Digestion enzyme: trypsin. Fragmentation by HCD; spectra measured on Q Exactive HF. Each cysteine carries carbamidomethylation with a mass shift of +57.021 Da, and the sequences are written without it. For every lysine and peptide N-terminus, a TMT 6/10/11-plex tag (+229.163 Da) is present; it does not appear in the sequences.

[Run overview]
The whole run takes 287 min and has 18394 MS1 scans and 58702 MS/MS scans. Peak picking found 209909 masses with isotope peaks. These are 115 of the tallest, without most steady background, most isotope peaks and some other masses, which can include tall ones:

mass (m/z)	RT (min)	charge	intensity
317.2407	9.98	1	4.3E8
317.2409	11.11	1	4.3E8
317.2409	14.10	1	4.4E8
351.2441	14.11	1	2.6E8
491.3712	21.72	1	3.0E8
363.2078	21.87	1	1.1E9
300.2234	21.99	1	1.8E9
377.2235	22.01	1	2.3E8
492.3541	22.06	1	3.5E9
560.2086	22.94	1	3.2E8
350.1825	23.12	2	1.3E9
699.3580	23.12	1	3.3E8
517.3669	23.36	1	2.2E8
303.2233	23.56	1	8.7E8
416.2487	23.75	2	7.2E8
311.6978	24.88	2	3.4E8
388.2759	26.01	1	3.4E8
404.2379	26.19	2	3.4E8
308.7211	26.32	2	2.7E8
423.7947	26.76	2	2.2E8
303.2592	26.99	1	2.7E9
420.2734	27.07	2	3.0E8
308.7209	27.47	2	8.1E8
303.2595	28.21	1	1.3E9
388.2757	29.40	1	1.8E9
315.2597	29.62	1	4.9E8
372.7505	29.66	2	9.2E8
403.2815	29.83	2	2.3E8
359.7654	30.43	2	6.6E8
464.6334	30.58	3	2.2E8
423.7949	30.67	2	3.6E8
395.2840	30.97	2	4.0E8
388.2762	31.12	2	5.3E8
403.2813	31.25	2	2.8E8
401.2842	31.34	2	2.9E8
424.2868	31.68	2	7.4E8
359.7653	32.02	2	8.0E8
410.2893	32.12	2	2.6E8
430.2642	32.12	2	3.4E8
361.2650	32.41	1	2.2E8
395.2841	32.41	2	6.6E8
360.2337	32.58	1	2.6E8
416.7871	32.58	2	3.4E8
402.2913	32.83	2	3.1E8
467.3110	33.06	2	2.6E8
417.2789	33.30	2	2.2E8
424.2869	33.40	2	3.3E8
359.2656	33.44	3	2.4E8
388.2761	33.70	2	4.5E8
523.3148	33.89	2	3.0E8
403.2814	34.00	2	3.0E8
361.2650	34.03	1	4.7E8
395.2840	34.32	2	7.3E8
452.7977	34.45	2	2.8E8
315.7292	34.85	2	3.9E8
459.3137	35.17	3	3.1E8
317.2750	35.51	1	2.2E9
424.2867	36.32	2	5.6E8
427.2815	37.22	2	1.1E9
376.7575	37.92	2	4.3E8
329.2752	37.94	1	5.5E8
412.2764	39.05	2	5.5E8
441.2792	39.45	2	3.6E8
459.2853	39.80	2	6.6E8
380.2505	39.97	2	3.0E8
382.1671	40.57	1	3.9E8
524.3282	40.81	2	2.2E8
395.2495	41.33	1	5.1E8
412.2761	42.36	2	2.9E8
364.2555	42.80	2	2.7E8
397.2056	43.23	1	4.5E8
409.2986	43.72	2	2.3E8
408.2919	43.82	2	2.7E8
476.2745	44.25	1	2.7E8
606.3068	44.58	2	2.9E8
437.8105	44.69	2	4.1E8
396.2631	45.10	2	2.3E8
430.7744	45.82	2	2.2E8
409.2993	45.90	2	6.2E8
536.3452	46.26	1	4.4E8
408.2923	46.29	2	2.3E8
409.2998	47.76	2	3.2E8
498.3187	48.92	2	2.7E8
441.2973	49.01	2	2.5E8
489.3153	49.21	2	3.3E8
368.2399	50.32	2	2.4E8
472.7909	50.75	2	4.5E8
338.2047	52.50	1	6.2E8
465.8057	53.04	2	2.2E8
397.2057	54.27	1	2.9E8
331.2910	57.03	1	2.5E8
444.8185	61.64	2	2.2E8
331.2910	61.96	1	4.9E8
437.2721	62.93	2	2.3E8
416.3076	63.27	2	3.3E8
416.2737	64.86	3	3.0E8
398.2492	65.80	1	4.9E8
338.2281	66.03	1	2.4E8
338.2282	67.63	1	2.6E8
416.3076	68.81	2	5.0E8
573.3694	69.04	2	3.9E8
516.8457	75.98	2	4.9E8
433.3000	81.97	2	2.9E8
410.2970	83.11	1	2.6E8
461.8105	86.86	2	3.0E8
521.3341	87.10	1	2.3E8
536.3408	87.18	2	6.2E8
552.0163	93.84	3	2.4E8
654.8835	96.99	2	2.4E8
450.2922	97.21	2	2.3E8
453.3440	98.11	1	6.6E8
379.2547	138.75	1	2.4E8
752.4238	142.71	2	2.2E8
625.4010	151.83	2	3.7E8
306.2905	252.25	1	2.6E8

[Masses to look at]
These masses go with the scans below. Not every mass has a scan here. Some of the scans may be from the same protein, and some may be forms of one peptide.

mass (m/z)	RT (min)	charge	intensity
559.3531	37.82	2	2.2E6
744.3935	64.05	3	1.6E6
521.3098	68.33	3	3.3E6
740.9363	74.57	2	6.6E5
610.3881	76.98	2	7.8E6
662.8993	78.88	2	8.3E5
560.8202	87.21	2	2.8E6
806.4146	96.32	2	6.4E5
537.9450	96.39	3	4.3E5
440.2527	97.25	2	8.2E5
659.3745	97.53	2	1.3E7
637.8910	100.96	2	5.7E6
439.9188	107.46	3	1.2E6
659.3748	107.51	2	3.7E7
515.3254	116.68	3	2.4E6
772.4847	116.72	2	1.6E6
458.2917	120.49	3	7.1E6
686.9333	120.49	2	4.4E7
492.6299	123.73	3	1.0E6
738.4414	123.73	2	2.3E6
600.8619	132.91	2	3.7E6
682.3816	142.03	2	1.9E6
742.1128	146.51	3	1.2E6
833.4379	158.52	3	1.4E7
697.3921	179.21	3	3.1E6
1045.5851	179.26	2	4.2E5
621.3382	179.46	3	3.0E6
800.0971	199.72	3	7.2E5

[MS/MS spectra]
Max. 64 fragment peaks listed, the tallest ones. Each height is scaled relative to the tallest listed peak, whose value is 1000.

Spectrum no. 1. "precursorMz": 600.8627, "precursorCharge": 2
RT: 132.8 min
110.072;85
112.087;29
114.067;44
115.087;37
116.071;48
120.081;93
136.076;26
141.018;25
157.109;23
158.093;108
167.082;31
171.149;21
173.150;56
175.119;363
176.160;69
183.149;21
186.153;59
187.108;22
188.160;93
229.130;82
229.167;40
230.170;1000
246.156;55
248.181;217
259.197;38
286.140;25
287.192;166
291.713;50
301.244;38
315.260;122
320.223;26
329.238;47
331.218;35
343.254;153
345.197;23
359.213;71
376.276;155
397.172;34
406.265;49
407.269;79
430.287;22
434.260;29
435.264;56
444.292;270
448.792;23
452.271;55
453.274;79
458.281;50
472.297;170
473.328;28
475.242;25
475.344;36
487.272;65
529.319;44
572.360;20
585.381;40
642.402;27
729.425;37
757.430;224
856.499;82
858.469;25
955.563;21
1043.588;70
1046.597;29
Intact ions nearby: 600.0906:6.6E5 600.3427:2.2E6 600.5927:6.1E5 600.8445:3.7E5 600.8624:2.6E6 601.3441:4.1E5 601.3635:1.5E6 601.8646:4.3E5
Explained peaks:
175.119 → y1
246.156 → y2
444.292 → y4
729.425 → y7
858.469 → y8
343.254 → b1
472.297 → b2
585.381 → b3
642.402 → b4
757.430 → b5
856.499 → b6
955.563 → b7
157.109 → y1-18
158.093 → y1-17
229.130 → y2-17
315.260 → a1
286.140 → LGD internal
112.087 → Imm-R-17
230.170 → whole tag
Assignment: IELGDVVAR, probability 99%

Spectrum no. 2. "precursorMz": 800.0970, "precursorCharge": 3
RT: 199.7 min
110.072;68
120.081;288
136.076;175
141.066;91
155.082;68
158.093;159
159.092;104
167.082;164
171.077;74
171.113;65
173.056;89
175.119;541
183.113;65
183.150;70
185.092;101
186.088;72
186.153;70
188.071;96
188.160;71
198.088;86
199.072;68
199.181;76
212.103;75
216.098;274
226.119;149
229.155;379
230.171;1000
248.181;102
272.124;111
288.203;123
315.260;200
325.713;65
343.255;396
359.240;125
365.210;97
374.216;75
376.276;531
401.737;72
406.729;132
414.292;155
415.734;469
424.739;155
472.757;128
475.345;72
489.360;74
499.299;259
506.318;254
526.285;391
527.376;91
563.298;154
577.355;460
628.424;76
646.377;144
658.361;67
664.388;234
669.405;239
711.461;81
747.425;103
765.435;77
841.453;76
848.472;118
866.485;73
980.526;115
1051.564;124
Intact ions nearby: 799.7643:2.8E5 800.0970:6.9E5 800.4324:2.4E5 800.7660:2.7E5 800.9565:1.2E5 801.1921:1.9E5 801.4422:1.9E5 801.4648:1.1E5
Explained peaks:
175.119 → y1
288.203 → y2
359.240 → y3
563.298 → y5
343.255 → b1
506.318 → b2
577.355 → b3
664.388 → b4
765.435 → b5
866.485 → b6
980.526 → b7
1051.564 → b8
158.093 → y1-17
499.299 → y5-64
669.405 → y7-64
841.453 → y9-64
646.377 → b4-18
747.425 → b5-18
848.472 → b6-18
315.260 → a1
136.076 → Imm-Y
230.171 → whole tag
Assignment: IYASTTNALINTGDGIGM(+15.99)ALR as its M+1 isotope, probability 99%

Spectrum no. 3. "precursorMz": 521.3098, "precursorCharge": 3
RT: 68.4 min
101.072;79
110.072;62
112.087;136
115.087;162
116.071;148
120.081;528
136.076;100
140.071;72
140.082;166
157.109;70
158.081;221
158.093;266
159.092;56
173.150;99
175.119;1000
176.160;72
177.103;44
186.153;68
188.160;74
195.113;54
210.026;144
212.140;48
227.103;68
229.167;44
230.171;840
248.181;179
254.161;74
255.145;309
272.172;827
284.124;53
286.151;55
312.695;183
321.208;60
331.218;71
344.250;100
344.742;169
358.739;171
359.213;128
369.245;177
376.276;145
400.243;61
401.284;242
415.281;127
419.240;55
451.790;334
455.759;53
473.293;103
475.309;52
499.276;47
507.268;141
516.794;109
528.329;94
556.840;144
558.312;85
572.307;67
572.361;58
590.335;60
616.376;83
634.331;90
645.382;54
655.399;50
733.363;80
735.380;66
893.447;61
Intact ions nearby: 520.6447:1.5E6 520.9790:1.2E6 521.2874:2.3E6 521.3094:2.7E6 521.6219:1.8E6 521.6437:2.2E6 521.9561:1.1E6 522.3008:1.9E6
Explained peaks:
175.119 → y1
507.268 → y4
733.363 → y6
359.213 → b1
358.739 → b2^2
415.281 → b3^2
528.329 → b5^2
556.840 → b6^2
157.109 → y1-18
158.093 → y1-17
286.151 → y2-17
331.218 → a1
284.124 → PEG internal
101.072 → Imm-Q
112.087 → Imm-R-17
120.081 → Imm-F
230.171 → whole tag
Assignment: EKLPEGFQR, probability 98%
Looks chimeric with: RPWSATSQFPR, 3+, precursor 521.29. Ions: y2 272.172, y3 419.240, y5 634.331, y6 735.380, y8 893.447

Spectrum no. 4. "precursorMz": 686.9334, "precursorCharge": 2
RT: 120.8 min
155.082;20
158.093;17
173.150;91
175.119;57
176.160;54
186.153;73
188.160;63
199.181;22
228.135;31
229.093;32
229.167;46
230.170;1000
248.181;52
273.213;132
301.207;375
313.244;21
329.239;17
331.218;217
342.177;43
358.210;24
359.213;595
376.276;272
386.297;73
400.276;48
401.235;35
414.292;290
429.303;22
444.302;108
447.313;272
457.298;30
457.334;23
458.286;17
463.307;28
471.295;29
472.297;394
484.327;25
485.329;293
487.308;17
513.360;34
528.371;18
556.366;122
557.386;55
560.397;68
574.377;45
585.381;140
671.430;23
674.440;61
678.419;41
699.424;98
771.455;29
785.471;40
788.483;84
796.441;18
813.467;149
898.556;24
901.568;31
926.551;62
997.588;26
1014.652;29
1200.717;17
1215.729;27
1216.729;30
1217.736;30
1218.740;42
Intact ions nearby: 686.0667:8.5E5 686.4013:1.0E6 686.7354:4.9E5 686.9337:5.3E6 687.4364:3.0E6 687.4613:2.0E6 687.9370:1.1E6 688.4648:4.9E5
Explained peaks:
376.276 → y1
447.313 → y2
560.397 → y3
674.440 → y4
788.483 → y5
901.568 → y6
1014.652 → y7
359.213 → b1
472.297 → b2
585.381 → b3
699.424 → b4
813.467 → b5
926.551 → b6
997.588 → b7
429.303 → y2-18
771.455 → y5-17
796.441 → b5-17
331.218 → a1
444.302 → a2
557.386 → a3
671.430 → a4
785.471 → a5
898.556 → a6
678.419 → precursor-17^2
228.135 → IN internal
229.093 → NN internal
342.177 → INN internal
230.170 → whole tag
Assignment: ELINNIAK, probability 99%

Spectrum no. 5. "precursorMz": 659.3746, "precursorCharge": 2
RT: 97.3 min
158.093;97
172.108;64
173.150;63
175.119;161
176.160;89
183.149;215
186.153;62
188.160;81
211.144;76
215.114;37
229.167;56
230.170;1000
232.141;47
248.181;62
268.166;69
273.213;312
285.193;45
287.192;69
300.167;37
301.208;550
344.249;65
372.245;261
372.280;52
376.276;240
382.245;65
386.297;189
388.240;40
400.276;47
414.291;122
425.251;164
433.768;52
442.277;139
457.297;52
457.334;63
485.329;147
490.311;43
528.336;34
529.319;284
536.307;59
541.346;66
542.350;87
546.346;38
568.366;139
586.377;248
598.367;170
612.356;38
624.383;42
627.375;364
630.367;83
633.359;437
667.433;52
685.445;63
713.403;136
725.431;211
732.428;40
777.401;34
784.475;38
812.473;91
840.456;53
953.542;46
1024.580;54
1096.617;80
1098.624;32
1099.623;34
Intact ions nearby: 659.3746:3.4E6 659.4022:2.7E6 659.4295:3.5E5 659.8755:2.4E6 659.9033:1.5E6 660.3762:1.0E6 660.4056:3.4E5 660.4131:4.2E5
Explained peaks:
175.119 → y1
232.141 → y2
442.277 → y4
541.346 → y5
301.208 → b1
414.291 → b2
529.319 → b3
630.367 → b4
777.401 → b5
158.093 → y1-17
215.114 → y2-17
425.251 → y4-17
624.383 → y6-64
725.431 → y7-64
840.456 → y8-64
953.542 → y9-64
612.356 → b4-18
713.403 → b5-64
812.473 → b6-64
273.213 → a1
386.297 → a2
627.375 → precursor-64^2
268.166 → PIG internal
230.170 → whole tag
Assignment: AIDTM(+15.99)VPIGR, probability 99%
Looks chimeric with: AALTVPCK, 2+, precursor 659.40. Ions: b2 372.245, y1 376.276, b3 485.329, y2 536.307, b4 586.377, y3 633.359, b5 685.445, y4 732.428

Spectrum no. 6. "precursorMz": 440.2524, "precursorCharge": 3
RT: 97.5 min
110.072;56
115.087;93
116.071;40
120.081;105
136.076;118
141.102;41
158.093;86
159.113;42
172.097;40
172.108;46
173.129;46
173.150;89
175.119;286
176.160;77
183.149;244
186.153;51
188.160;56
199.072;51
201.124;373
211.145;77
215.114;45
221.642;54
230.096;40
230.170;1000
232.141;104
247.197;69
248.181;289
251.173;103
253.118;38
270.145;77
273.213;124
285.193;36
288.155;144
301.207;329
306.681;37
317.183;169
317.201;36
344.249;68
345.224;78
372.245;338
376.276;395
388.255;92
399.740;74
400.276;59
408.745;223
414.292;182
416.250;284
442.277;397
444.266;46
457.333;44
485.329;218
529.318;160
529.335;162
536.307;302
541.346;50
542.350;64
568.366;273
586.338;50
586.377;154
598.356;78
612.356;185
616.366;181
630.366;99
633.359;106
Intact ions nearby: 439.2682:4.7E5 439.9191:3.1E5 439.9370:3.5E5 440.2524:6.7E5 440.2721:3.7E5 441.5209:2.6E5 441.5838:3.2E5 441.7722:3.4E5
Explained peaks:
175.119 → y1
232.141 → y2
345.224 → y3
442.277 → y4
221.642 → y4^2
541.346 → y5
301.207 → b1
414.292 → b2
529.318 → b3
630.366 → b4
158.093 → y1-17
215.114 → y2-17
612.356 → b4-18
273.213 → a1
230.170 → whole tag
542.350 → y5 M+1
Assignment: AIDTM(+15.99)VPIGR as its M+1 isotope, probability 99%

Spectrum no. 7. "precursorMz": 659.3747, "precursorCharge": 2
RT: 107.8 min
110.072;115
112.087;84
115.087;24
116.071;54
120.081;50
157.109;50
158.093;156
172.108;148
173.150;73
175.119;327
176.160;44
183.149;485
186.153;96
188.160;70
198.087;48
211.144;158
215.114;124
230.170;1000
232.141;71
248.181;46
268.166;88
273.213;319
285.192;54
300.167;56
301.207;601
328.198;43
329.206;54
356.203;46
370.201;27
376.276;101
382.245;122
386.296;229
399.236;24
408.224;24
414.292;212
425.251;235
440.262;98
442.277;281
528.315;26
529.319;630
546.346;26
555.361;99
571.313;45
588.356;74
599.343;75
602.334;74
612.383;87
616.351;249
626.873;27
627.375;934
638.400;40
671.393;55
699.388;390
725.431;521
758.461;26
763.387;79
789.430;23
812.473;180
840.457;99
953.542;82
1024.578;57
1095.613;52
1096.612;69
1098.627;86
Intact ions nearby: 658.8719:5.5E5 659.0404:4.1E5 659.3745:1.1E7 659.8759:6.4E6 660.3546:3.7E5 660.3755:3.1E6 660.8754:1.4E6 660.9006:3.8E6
The same precursor as scan 5, but 10 min later. The peaks in common include that scan's b1, b2, b3, y1, y2 and y4.
Explained peaks:
175.119 → y1
232.141 → y2
442.277 → y4
789.430 → y7
301.207 → b1
414.292 → b2
529.319 → b3
157.109 → y1-18
158.093 → y1-17
215.114 → y2-17
328.198 → y3-17
425.251 → y4-17
725.431 → y7-64
840.457 → y8-64
953.542 → y9-64
812.473 → b6-64
273.213 → a1
386.296 → a2
627.375 → precursor-64^2
268.166 → PIG internal
112.087 → Imm-R-17
230.170 → whole tag
Assignment: AIDTM(+15.99)VPIGR, probability 99%

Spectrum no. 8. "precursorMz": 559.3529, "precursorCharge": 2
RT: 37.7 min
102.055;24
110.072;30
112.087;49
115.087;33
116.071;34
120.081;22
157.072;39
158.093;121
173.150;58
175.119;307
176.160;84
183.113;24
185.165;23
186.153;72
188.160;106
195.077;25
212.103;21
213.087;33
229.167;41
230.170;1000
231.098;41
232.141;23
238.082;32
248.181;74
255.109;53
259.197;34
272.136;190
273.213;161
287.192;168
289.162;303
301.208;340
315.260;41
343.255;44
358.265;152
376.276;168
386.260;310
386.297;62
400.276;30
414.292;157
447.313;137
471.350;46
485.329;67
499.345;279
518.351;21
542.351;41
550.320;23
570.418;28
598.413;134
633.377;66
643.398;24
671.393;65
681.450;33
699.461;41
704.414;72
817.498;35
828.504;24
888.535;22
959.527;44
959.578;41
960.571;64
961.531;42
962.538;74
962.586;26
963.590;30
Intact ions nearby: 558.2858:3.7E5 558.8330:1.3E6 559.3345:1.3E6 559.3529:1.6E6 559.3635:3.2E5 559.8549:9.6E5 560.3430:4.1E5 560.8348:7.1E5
Explained peaks:
376.276 → y1
447.313 → y2
633.377 → y4
704.414 → y5
817.498 → y6
301.208 → b1
414.292 → b2
485.329 → b3
542.351 → b4
671.393 → b5
358.265 → y1-18
273.213 → a1
386.297 → a2
643.398 → a5
102.055 → Imm-E
230.170 → whole tag
Assignment: AIAGEAK, probability 95%

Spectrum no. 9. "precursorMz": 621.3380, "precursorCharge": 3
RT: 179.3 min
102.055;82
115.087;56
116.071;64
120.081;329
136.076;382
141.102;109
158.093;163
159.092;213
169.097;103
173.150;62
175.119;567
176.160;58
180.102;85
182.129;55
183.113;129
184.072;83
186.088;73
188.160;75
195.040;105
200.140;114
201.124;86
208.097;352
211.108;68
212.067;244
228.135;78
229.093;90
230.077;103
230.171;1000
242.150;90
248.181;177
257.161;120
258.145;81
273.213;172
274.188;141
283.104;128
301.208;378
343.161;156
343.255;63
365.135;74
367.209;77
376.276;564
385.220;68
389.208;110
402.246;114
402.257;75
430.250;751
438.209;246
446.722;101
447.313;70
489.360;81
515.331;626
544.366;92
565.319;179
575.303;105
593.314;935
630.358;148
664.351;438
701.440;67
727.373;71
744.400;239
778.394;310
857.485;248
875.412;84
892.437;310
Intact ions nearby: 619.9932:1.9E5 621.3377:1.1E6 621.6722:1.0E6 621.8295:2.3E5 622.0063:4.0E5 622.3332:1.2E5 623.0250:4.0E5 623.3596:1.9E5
Explained peaks: no assignments
Assignment: not identified

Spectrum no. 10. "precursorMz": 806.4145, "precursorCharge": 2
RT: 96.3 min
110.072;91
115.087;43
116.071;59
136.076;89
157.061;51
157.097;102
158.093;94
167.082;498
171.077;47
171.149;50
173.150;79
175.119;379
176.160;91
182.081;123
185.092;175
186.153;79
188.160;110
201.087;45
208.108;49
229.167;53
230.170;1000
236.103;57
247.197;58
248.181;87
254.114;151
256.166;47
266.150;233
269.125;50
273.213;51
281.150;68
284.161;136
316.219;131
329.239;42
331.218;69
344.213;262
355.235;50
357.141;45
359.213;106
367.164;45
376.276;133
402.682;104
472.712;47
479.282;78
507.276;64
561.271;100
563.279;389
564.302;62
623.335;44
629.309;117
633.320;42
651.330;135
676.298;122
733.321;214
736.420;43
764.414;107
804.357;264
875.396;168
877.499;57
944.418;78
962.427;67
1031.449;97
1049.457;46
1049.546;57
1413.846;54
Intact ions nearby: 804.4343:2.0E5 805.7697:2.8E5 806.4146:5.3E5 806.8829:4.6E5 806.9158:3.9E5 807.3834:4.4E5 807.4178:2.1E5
Explained peaks:
175.119 → y1
563.279 → y5
344.213 → b1
507.276 → b2
564.302 → b3
651.330 → b4
764.414 → b5
877.499 → b6
1049.546 → b8
158.093 → y1-17
633.320 → b4-18
316.219 → a1
479.282 → a2
623.335 → a4
736.420 → a5
136.076 → Imm-Y
230.170 → whole tag
Assignment: NYGSLIGDSTAER, probability 99%

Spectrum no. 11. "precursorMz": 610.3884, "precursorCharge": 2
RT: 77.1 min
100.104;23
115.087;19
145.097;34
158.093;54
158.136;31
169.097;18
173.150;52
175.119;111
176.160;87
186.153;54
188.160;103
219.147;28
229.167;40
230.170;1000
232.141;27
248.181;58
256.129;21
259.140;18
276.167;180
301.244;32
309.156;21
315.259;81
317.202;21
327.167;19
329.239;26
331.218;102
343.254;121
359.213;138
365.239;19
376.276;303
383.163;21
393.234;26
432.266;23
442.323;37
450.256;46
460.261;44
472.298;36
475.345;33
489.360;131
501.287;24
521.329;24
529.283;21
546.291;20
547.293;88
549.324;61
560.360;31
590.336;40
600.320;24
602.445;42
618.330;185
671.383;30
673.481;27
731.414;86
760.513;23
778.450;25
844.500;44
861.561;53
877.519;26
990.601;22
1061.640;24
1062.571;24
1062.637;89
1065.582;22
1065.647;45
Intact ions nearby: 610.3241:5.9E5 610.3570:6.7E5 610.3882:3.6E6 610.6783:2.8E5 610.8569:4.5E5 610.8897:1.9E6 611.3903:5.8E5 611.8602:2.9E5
Explained peaks:
376.276 → y1
489.360 → y2
602.445 → y3
673.481 → y4
760.513 → y5
861.561 → y6
359.213 → b1
460.261 → b2
547.293 → b3
618.330 → b4
731.414 → b5
844.500 → b6
529.283 → b3-18
600.320 → b4-18
331.218 → a1
432.266 → a2
590.336 → a4
230.170 → whole tag
Assignment: ETSAILK, probability 99%

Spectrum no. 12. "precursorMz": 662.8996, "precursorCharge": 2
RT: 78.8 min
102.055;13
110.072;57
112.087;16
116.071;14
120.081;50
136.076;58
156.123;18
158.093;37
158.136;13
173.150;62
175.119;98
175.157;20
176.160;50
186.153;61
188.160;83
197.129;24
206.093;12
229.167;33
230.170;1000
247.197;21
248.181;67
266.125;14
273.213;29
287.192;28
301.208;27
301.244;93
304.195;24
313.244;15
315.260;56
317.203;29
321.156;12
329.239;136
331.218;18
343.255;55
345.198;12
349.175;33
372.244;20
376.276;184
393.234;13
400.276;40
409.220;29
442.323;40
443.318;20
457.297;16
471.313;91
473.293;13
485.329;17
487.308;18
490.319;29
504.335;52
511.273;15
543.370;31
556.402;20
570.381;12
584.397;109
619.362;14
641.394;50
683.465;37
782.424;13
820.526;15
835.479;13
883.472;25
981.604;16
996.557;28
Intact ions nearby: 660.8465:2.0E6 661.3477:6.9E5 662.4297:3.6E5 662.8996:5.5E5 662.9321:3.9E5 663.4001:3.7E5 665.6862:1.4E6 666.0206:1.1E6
Explained peaks:
376.276 → y1
490.319 → y2
619.362 → y3
782.424 → y4
883.472 → y5
996.557 → y6
329.239 → b1
442.323 → b2
543.370 → b3
835.479 → b5
473.293 → y2-17
301.244 → a1
102.055 → Imm-E
136.076 → Imm-Y
230.170 → whole tag
Assignment: VITYENK, probability 99%

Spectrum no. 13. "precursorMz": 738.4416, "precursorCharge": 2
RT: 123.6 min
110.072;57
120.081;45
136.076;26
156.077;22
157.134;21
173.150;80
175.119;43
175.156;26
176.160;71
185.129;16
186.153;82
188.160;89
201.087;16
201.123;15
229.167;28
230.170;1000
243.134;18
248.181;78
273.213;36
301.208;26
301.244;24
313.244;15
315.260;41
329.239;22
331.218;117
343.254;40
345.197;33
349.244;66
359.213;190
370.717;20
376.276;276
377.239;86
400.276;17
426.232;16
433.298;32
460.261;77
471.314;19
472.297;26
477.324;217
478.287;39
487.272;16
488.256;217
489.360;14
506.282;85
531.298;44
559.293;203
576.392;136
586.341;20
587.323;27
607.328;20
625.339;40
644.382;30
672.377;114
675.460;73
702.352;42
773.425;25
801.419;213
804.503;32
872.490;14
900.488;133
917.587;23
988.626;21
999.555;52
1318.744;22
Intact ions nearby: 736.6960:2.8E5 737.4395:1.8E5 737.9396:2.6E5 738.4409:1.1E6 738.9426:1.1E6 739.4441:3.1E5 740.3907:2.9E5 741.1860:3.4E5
Explained peaks:
376.276 → y1
477.324 → y2
576.392 → y3
675.460 → y4
343.254 → b1
472.297 → b2
587.323 → b3
702.352 → b4
801.419 → b5
900.488 → b6
999.555 → b7
315.260 → a1
773.425 → a5
872.490 → a6
230.170 → whole tag
Assignment: IEDDVVVTK, probability 99%

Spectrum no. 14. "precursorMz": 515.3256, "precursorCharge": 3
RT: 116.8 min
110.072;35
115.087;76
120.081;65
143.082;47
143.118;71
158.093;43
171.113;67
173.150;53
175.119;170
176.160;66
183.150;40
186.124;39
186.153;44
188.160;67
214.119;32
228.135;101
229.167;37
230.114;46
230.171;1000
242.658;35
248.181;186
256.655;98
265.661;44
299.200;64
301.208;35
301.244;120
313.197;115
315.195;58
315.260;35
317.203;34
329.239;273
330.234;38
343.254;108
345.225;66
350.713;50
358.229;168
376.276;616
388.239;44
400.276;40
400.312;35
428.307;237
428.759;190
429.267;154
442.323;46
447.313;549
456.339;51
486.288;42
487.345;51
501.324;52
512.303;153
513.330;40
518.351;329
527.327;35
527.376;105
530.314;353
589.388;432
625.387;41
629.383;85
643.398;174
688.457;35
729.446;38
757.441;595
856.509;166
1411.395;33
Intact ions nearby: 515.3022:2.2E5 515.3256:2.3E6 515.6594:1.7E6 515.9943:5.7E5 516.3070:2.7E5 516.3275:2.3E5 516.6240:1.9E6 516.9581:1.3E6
Explained peaks:
376.276 → y1
447.313 → y2
518.351 → y3
589.388 → y4
688.457 → y5
358.229 → b1
429.267 → b2
530.314 → b3
643.398 → b4
757.441 → b5
856.509 → b6
501.324 → y3-17
512.303 → b3-18
625.387 → b4-18
330.234 → a1
729.446 → a5
115.087 → AA-28 internal
143.082 → AA internal
143.118 → VA-28 internal
171.113 → VA internal
186.124 → NV-28 internal
214.119 → NV internal
228.135 → LN internal
230.171 → whole tag
Assignment: QATLNVVAAAK, probability 99%

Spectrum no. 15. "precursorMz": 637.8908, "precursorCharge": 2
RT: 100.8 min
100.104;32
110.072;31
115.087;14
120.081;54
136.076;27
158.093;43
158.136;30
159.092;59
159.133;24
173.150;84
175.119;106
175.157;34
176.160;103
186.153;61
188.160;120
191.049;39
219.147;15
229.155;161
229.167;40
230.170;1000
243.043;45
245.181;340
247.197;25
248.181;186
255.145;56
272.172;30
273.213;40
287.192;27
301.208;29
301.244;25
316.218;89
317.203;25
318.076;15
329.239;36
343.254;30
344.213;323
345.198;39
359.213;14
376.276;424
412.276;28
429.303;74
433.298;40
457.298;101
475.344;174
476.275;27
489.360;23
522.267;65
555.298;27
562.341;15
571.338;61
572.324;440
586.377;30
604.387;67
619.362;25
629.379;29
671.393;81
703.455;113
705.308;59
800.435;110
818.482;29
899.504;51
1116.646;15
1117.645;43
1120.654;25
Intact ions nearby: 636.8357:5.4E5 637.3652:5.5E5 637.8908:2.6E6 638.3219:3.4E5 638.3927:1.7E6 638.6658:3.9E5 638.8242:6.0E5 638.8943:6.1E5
Explained peaks:
376.276 → y1
475.344 → y2
604.387 → y3
703.455 → y4
818.482 → y5
344.213 → b1
457.298 → b2
572.324 → b3
671.393 → b4
800.435 → b5
899.504 → b6
586.377 → y3-18
555.298 → b3-17
316.218 → a1
429.303 → a2
629.379 → precursor-17^2
230.170 → whole tag
Assignment: NLDVEVK, probability 99%

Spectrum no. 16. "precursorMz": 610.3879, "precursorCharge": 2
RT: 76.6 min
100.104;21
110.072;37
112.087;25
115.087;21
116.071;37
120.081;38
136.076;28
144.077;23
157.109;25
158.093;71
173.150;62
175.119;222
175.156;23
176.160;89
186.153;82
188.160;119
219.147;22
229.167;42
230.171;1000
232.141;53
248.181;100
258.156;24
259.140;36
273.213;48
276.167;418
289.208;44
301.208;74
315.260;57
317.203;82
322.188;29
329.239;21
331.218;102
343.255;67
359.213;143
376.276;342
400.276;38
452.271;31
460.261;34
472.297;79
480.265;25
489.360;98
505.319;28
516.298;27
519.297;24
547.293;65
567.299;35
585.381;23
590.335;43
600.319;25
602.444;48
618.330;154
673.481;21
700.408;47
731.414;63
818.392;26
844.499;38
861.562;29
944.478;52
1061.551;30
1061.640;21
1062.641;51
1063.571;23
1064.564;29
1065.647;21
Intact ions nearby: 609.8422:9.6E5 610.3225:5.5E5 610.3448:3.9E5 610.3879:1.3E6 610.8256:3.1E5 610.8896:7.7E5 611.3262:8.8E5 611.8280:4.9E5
The same precursor as scan 11. The peaks in common include that scan's b4, b5, b6, y1, y2, y3, y4 and y6.
Explained peaks:
376.276 → y1
489.360 → y2
602.444 → y3
673.481 → y4
861.562 → y6
359.213 → b1
460.261 → b2
547.293 → b3
618.330 → b4
731.414 → b5
844.499 → b6
600.319 → b4-18
331.218 → a1
519.297 → a3
590.335 → a4
230.171 → whole tag
Assignment: ETSAILK, probability 99%

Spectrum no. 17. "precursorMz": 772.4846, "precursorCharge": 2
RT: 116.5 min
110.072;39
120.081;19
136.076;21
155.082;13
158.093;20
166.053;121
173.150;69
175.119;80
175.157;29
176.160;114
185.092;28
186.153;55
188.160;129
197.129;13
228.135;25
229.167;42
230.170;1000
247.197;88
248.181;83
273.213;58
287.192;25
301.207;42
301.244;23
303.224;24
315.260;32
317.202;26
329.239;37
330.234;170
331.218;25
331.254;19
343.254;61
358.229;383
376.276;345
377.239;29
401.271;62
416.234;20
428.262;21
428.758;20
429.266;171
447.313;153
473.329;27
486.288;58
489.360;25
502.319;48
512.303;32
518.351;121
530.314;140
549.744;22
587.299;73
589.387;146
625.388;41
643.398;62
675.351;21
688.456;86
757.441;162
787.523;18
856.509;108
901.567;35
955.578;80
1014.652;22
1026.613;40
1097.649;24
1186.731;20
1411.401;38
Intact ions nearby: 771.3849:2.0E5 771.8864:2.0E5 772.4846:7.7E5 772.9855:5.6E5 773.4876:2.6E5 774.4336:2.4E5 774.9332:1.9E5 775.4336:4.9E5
The same neutral mass as scan 14, at another charge and at about the same time. Shared peaks include scan 14's b4, b5, b6, y1, y2, y3, y4 and y5.
Explained peaks:
376.276 → y1
447.313 → y2
518.351 → y3
589.387 → y4
688.456 → y5
787.523 → y6
901.567 → y7
1014.652 → y8
1186.731 → y10
358.229 → b1
429.266 → b2
530.314 → b3
643.398 → b4
757.441 → b5
856.509 → b6
955.578 → b7
1026.613 → b8
1097.649 → b9
512.303 → b3-18
625.388 → b4-18
330.234 → a1
401.271 → a2
502.319 → a3
228.135 → LN internal
230.170 → whole tag
Assignment: QATLNVVAAAK, probability 99%

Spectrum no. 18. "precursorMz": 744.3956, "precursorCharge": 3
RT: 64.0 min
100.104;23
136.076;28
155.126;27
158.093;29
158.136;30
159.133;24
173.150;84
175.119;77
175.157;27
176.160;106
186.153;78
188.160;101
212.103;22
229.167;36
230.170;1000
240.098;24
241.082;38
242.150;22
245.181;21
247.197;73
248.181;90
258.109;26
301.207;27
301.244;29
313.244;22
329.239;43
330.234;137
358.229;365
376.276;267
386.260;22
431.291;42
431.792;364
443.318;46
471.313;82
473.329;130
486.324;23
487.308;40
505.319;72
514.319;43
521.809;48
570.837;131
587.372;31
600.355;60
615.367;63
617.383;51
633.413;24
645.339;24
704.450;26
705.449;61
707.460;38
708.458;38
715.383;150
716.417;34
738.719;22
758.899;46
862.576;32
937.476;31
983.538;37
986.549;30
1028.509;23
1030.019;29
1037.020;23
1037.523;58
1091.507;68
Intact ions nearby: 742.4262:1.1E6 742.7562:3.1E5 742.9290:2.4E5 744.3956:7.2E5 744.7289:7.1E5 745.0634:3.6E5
Explained peaks:
376.276 → y1
505.319 → y2
862.576 → y3
431.792 → y3^2
570.837 → y5^2
758.899 → y9^2
937.476 → y12^2
358.229 → b1
471.313 → b2
600.355 → b3
715.383 → b4
1091.507 → b8
487.308 → y2-18
330.234 → a1
443.318 → a2
738.719 → precursor-17^3
136.076 → Imm-Y
230.170 → whole tag
Assignment: QIEDSSSDYDKEK, probability 99%

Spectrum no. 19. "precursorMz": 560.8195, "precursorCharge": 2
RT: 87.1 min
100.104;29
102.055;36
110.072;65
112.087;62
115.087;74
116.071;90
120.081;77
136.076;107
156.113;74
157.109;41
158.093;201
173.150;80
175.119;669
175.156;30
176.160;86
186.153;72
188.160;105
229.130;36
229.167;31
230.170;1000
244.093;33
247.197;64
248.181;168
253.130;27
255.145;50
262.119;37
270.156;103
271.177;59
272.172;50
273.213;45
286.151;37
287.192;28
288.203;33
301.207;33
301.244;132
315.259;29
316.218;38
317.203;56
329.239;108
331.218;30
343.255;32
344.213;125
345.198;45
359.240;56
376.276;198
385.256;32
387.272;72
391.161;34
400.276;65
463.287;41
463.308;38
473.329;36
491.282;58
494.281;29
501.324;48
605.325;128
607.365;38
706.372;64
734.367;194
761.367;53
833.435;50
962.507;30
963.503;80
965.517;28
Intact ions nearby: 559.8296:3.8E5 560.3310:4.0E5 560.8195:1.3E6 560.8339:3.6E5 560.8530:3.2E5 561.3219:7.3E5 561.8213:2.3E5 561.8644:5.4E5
Explained peaks:
175.119 → y1
288.203 → y2
387.272 → y3
344.213 → b1
491.282 → b2
605.325 → b3
734.367 → b4
833.435 → b5
157.109 → y1-18
158.093 → y1-17
271.177 → y2-17
316.218 → a1
463.287 → a2
706.372 → a4
391.161 → FNE internal
102.055 → Imm-E
112.087 → Imm-R-17
120.081 → Imm-F
230.170 → whole tag
Assignment: NFNEVLR, probability 99%

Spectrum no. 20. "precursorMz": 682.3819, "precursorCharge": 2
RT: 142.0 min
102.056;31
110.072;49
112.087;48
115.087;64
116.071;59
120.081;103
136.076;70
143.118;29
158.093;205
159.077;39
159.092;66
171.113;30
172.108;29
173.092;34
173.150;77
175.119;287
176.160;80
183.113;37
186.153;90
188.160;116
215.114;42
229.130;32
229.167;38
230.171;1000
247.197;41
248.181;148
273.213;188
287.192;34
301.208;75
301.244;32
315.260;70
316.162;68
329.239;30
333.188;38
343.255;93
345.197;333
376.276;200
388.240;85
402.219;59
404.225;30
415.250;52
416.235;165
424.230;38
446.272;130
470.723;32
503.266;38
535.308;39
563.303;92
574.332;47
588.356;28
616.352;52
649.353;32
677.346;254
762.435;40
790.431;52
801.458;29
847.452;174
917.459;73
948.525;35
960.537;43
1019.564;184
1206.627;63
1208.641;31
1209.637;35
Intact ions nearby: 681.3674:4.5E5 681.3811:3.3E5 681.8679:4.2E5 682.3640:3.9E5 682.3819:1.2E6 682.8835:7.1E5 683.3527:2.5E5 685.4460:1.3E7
Explained peaks:
175.119 → y1
333.188 → y3
404.225 → y4
574.332 → y6
801.458 → y8
948.525 → y9
1019.564 → y10
345.197 → b1
416.235 → b2
563.303 → b3
677.346 → b4
790.431 → b5
847.452 → b6
960.537 → b7
158.093 → y1-17
215.114 → y2-17
316.162 → y3-17
388.240 → a2
535.308 → a3
649.353 → a4
762.435 → a5
112.087 → Imm-R-17
120.081 → Imm-F
230.171 → whole tag
Assignment: DAFNLGLATGR, probability 99%
Looks chimeric with: GDTLWDISAR, 2+, precursor 681.87. Ions: b2 402.219, y4 446.272, b3 503.266, b4 616.352, b6 917.459

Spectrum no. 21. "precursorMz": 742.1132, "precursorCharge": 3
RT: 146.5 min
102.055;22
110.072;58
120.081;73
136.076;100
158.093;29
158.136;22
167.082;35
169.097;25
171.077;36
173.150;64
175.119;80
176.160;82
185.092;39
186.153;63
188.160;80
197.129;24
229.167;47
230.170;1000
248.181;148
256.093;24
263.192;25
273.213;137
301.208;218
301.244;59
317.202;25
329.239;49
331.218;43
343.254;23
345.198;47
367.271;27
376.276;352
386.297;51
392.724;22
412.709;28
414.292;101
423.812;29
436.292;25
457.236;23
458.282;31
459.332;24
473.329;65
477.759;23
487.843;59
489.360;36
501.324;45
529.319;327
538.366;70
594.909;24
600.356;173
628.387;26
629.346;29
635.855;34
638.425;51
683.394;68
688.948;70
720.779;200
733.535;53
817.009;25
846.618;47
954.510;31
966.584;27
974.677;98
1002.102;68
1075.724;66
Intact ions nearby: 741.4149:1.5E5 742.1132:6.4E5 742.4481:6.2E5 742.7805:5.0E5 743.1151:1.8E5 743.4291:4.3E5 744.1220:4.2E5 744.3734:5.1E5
Explained peaks:
376.276 → y1
733.535 → y2
367.271 → y2^2
846.618 → y3
423.812 → y3^2
459.332 → y4^2
974.677 → y5
487.843 → y5^2
1075.724 → y6
538.366 → y6^2
594.909 → y7^2
638.425 → y8^2
301.208 → b1
414.292 → b2
529.319 → b3
600.356 → b4
273.213 → a1
386.297 → a2
501.324 → a3
230.170 → whole tag
Assignment: ALDAMTNSITGALKK as its M+3 isotope, probability 60%; ALDAMTN(+0.98)SITGALKK as its M+2 isotope, probability 40%
The extra dalton could be deamidation or an isotope peak.

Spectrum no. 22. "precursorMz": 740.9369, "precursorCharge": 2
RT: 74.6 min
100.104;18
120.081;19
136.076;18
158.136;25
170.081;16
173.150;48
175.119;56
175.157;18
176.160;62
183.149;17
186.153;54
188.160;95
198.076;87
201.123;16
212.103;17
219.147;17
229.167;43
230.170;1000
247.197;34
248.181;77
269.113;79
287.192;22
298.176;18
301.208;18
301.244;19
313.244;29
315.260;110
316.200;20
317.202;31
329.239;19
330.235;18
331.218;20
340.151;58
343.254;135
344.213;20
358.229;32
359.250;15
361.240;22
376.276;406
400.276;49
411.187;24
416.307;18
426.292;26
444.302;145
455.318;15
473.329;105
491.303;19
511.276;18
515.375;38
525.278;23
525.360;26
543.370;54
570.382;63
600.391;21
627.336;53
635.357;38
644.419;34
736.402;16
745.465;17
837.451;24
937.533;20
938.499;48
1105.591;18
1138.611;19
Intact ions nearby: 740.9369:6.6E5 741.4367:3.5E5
Explained peaks:
376.276 → y1
491.303 → y2
635.357 → y4
736.402 → y5
837.451 → y6
938.499 → y7
1138.611 → y9
343.254 → b1
444.302 → b2
543.370 → b3
644.419 → b4
745.465 → b5
1105.591 → b9
359.250 → y1-17
426.292 → b2-18
525.360 → b3-18
315.260 → a1
416.307 → a2
515.375 → a3
230.170 → whole tag
Assignment: LTVTTTGSDK, probability 99%

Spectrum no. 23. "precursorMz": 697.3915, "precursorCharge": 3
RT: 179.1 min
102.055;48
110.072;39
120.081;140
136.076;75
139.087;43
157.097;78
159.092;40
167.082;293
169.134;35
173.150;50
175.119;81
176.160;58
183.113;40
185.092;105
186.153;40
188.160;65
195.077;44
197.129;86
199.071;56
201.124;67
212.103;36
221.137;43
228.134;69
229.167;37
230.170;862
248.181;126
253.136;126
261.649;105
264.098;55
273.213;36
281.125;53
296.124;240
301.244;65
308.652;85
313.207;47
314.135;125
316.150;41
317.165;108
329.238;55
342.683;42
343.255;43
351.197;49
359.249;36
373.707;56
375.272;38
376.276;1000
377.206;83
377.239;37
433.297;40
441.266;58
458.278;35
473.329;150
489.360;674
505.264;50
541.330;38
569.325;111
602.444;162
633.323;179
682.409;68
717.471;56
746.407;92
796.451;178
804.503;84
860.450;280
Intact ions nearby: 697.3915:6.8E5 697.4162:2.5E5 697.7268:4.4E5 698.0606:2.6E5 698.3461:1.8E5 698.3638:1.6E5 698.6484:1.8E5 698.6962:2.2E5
Explained peaks:
376.276 → y1
489.360 → y2
602.444 → y3
717.471 → y4
804.503 → y5
377.206 → b1
505.264 → b2
633.323 → b3
746.407 → b4
860.450 → b5
359.249 → y1-17
441.266 → b2-64
569.325 → b3-64
682.409 → b4-64
796.451 → b5-64
296.124 → PSE-18 internal
314.135 → PSE internal
316.150 → ISD internal
102.055 → Imm-E
230.170 → whole tag
Assignment: M(+15.99)QQLNPSEISDIIK, probability 99%

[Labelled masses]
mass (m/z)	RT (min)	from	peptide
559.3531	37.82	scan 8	AIAGEAK
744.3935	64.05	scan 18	QIEDSSSDYDKEK
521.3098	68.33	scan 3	EKLPEGFQR
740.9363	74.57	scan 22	LTVTTTGSDK
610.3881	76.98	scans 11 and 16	ETSAILK
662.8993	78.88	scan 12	VITYENK
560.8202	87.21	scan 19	NFNEVLR
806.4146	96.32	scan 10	NYGSLIGDSTAER
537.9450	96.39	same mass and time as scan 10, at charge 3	NYGSLIGDSTAER
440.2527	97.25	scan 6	AIDTM(+15.99)VPIGR as its M+1 isotope
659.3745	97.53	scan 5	AIDTM(+15.99)VPIGR
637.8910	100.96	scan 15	NLDVEVK
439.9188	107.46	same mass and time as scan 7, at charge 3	AIDTM(+15.99)VPIGR
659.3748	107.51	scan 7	AIDTM(+15.99)VPIGR
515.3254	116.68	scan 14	QATLNVVAAAK
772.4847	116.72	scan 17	QATLNVVAAAK
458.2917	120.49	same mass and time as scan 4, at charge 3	ELINNIAK
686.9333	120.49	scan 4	ELINNIAK
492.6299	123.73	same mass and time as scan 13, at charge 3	IEDDVVVTK
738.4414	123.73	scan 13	IEDDVVVTK
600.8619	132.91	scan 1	IELGDVVAR
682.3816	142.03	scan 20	DAFNLGLATGR
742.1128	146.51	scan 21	ALDAMTNSITGALKK as its M+3 isotope (uncertain)
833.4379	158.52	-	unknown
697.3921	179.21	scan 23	M(+15.99)QQLNPSEISDIIK
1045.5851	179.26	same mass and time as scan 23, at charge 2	M(+15.99)QQLNPSEISDIIK
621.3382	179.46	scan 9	unknown
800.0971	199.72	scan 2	IYASTTNALINTGDGIGM(+15.99)ALR as its M+1 isotope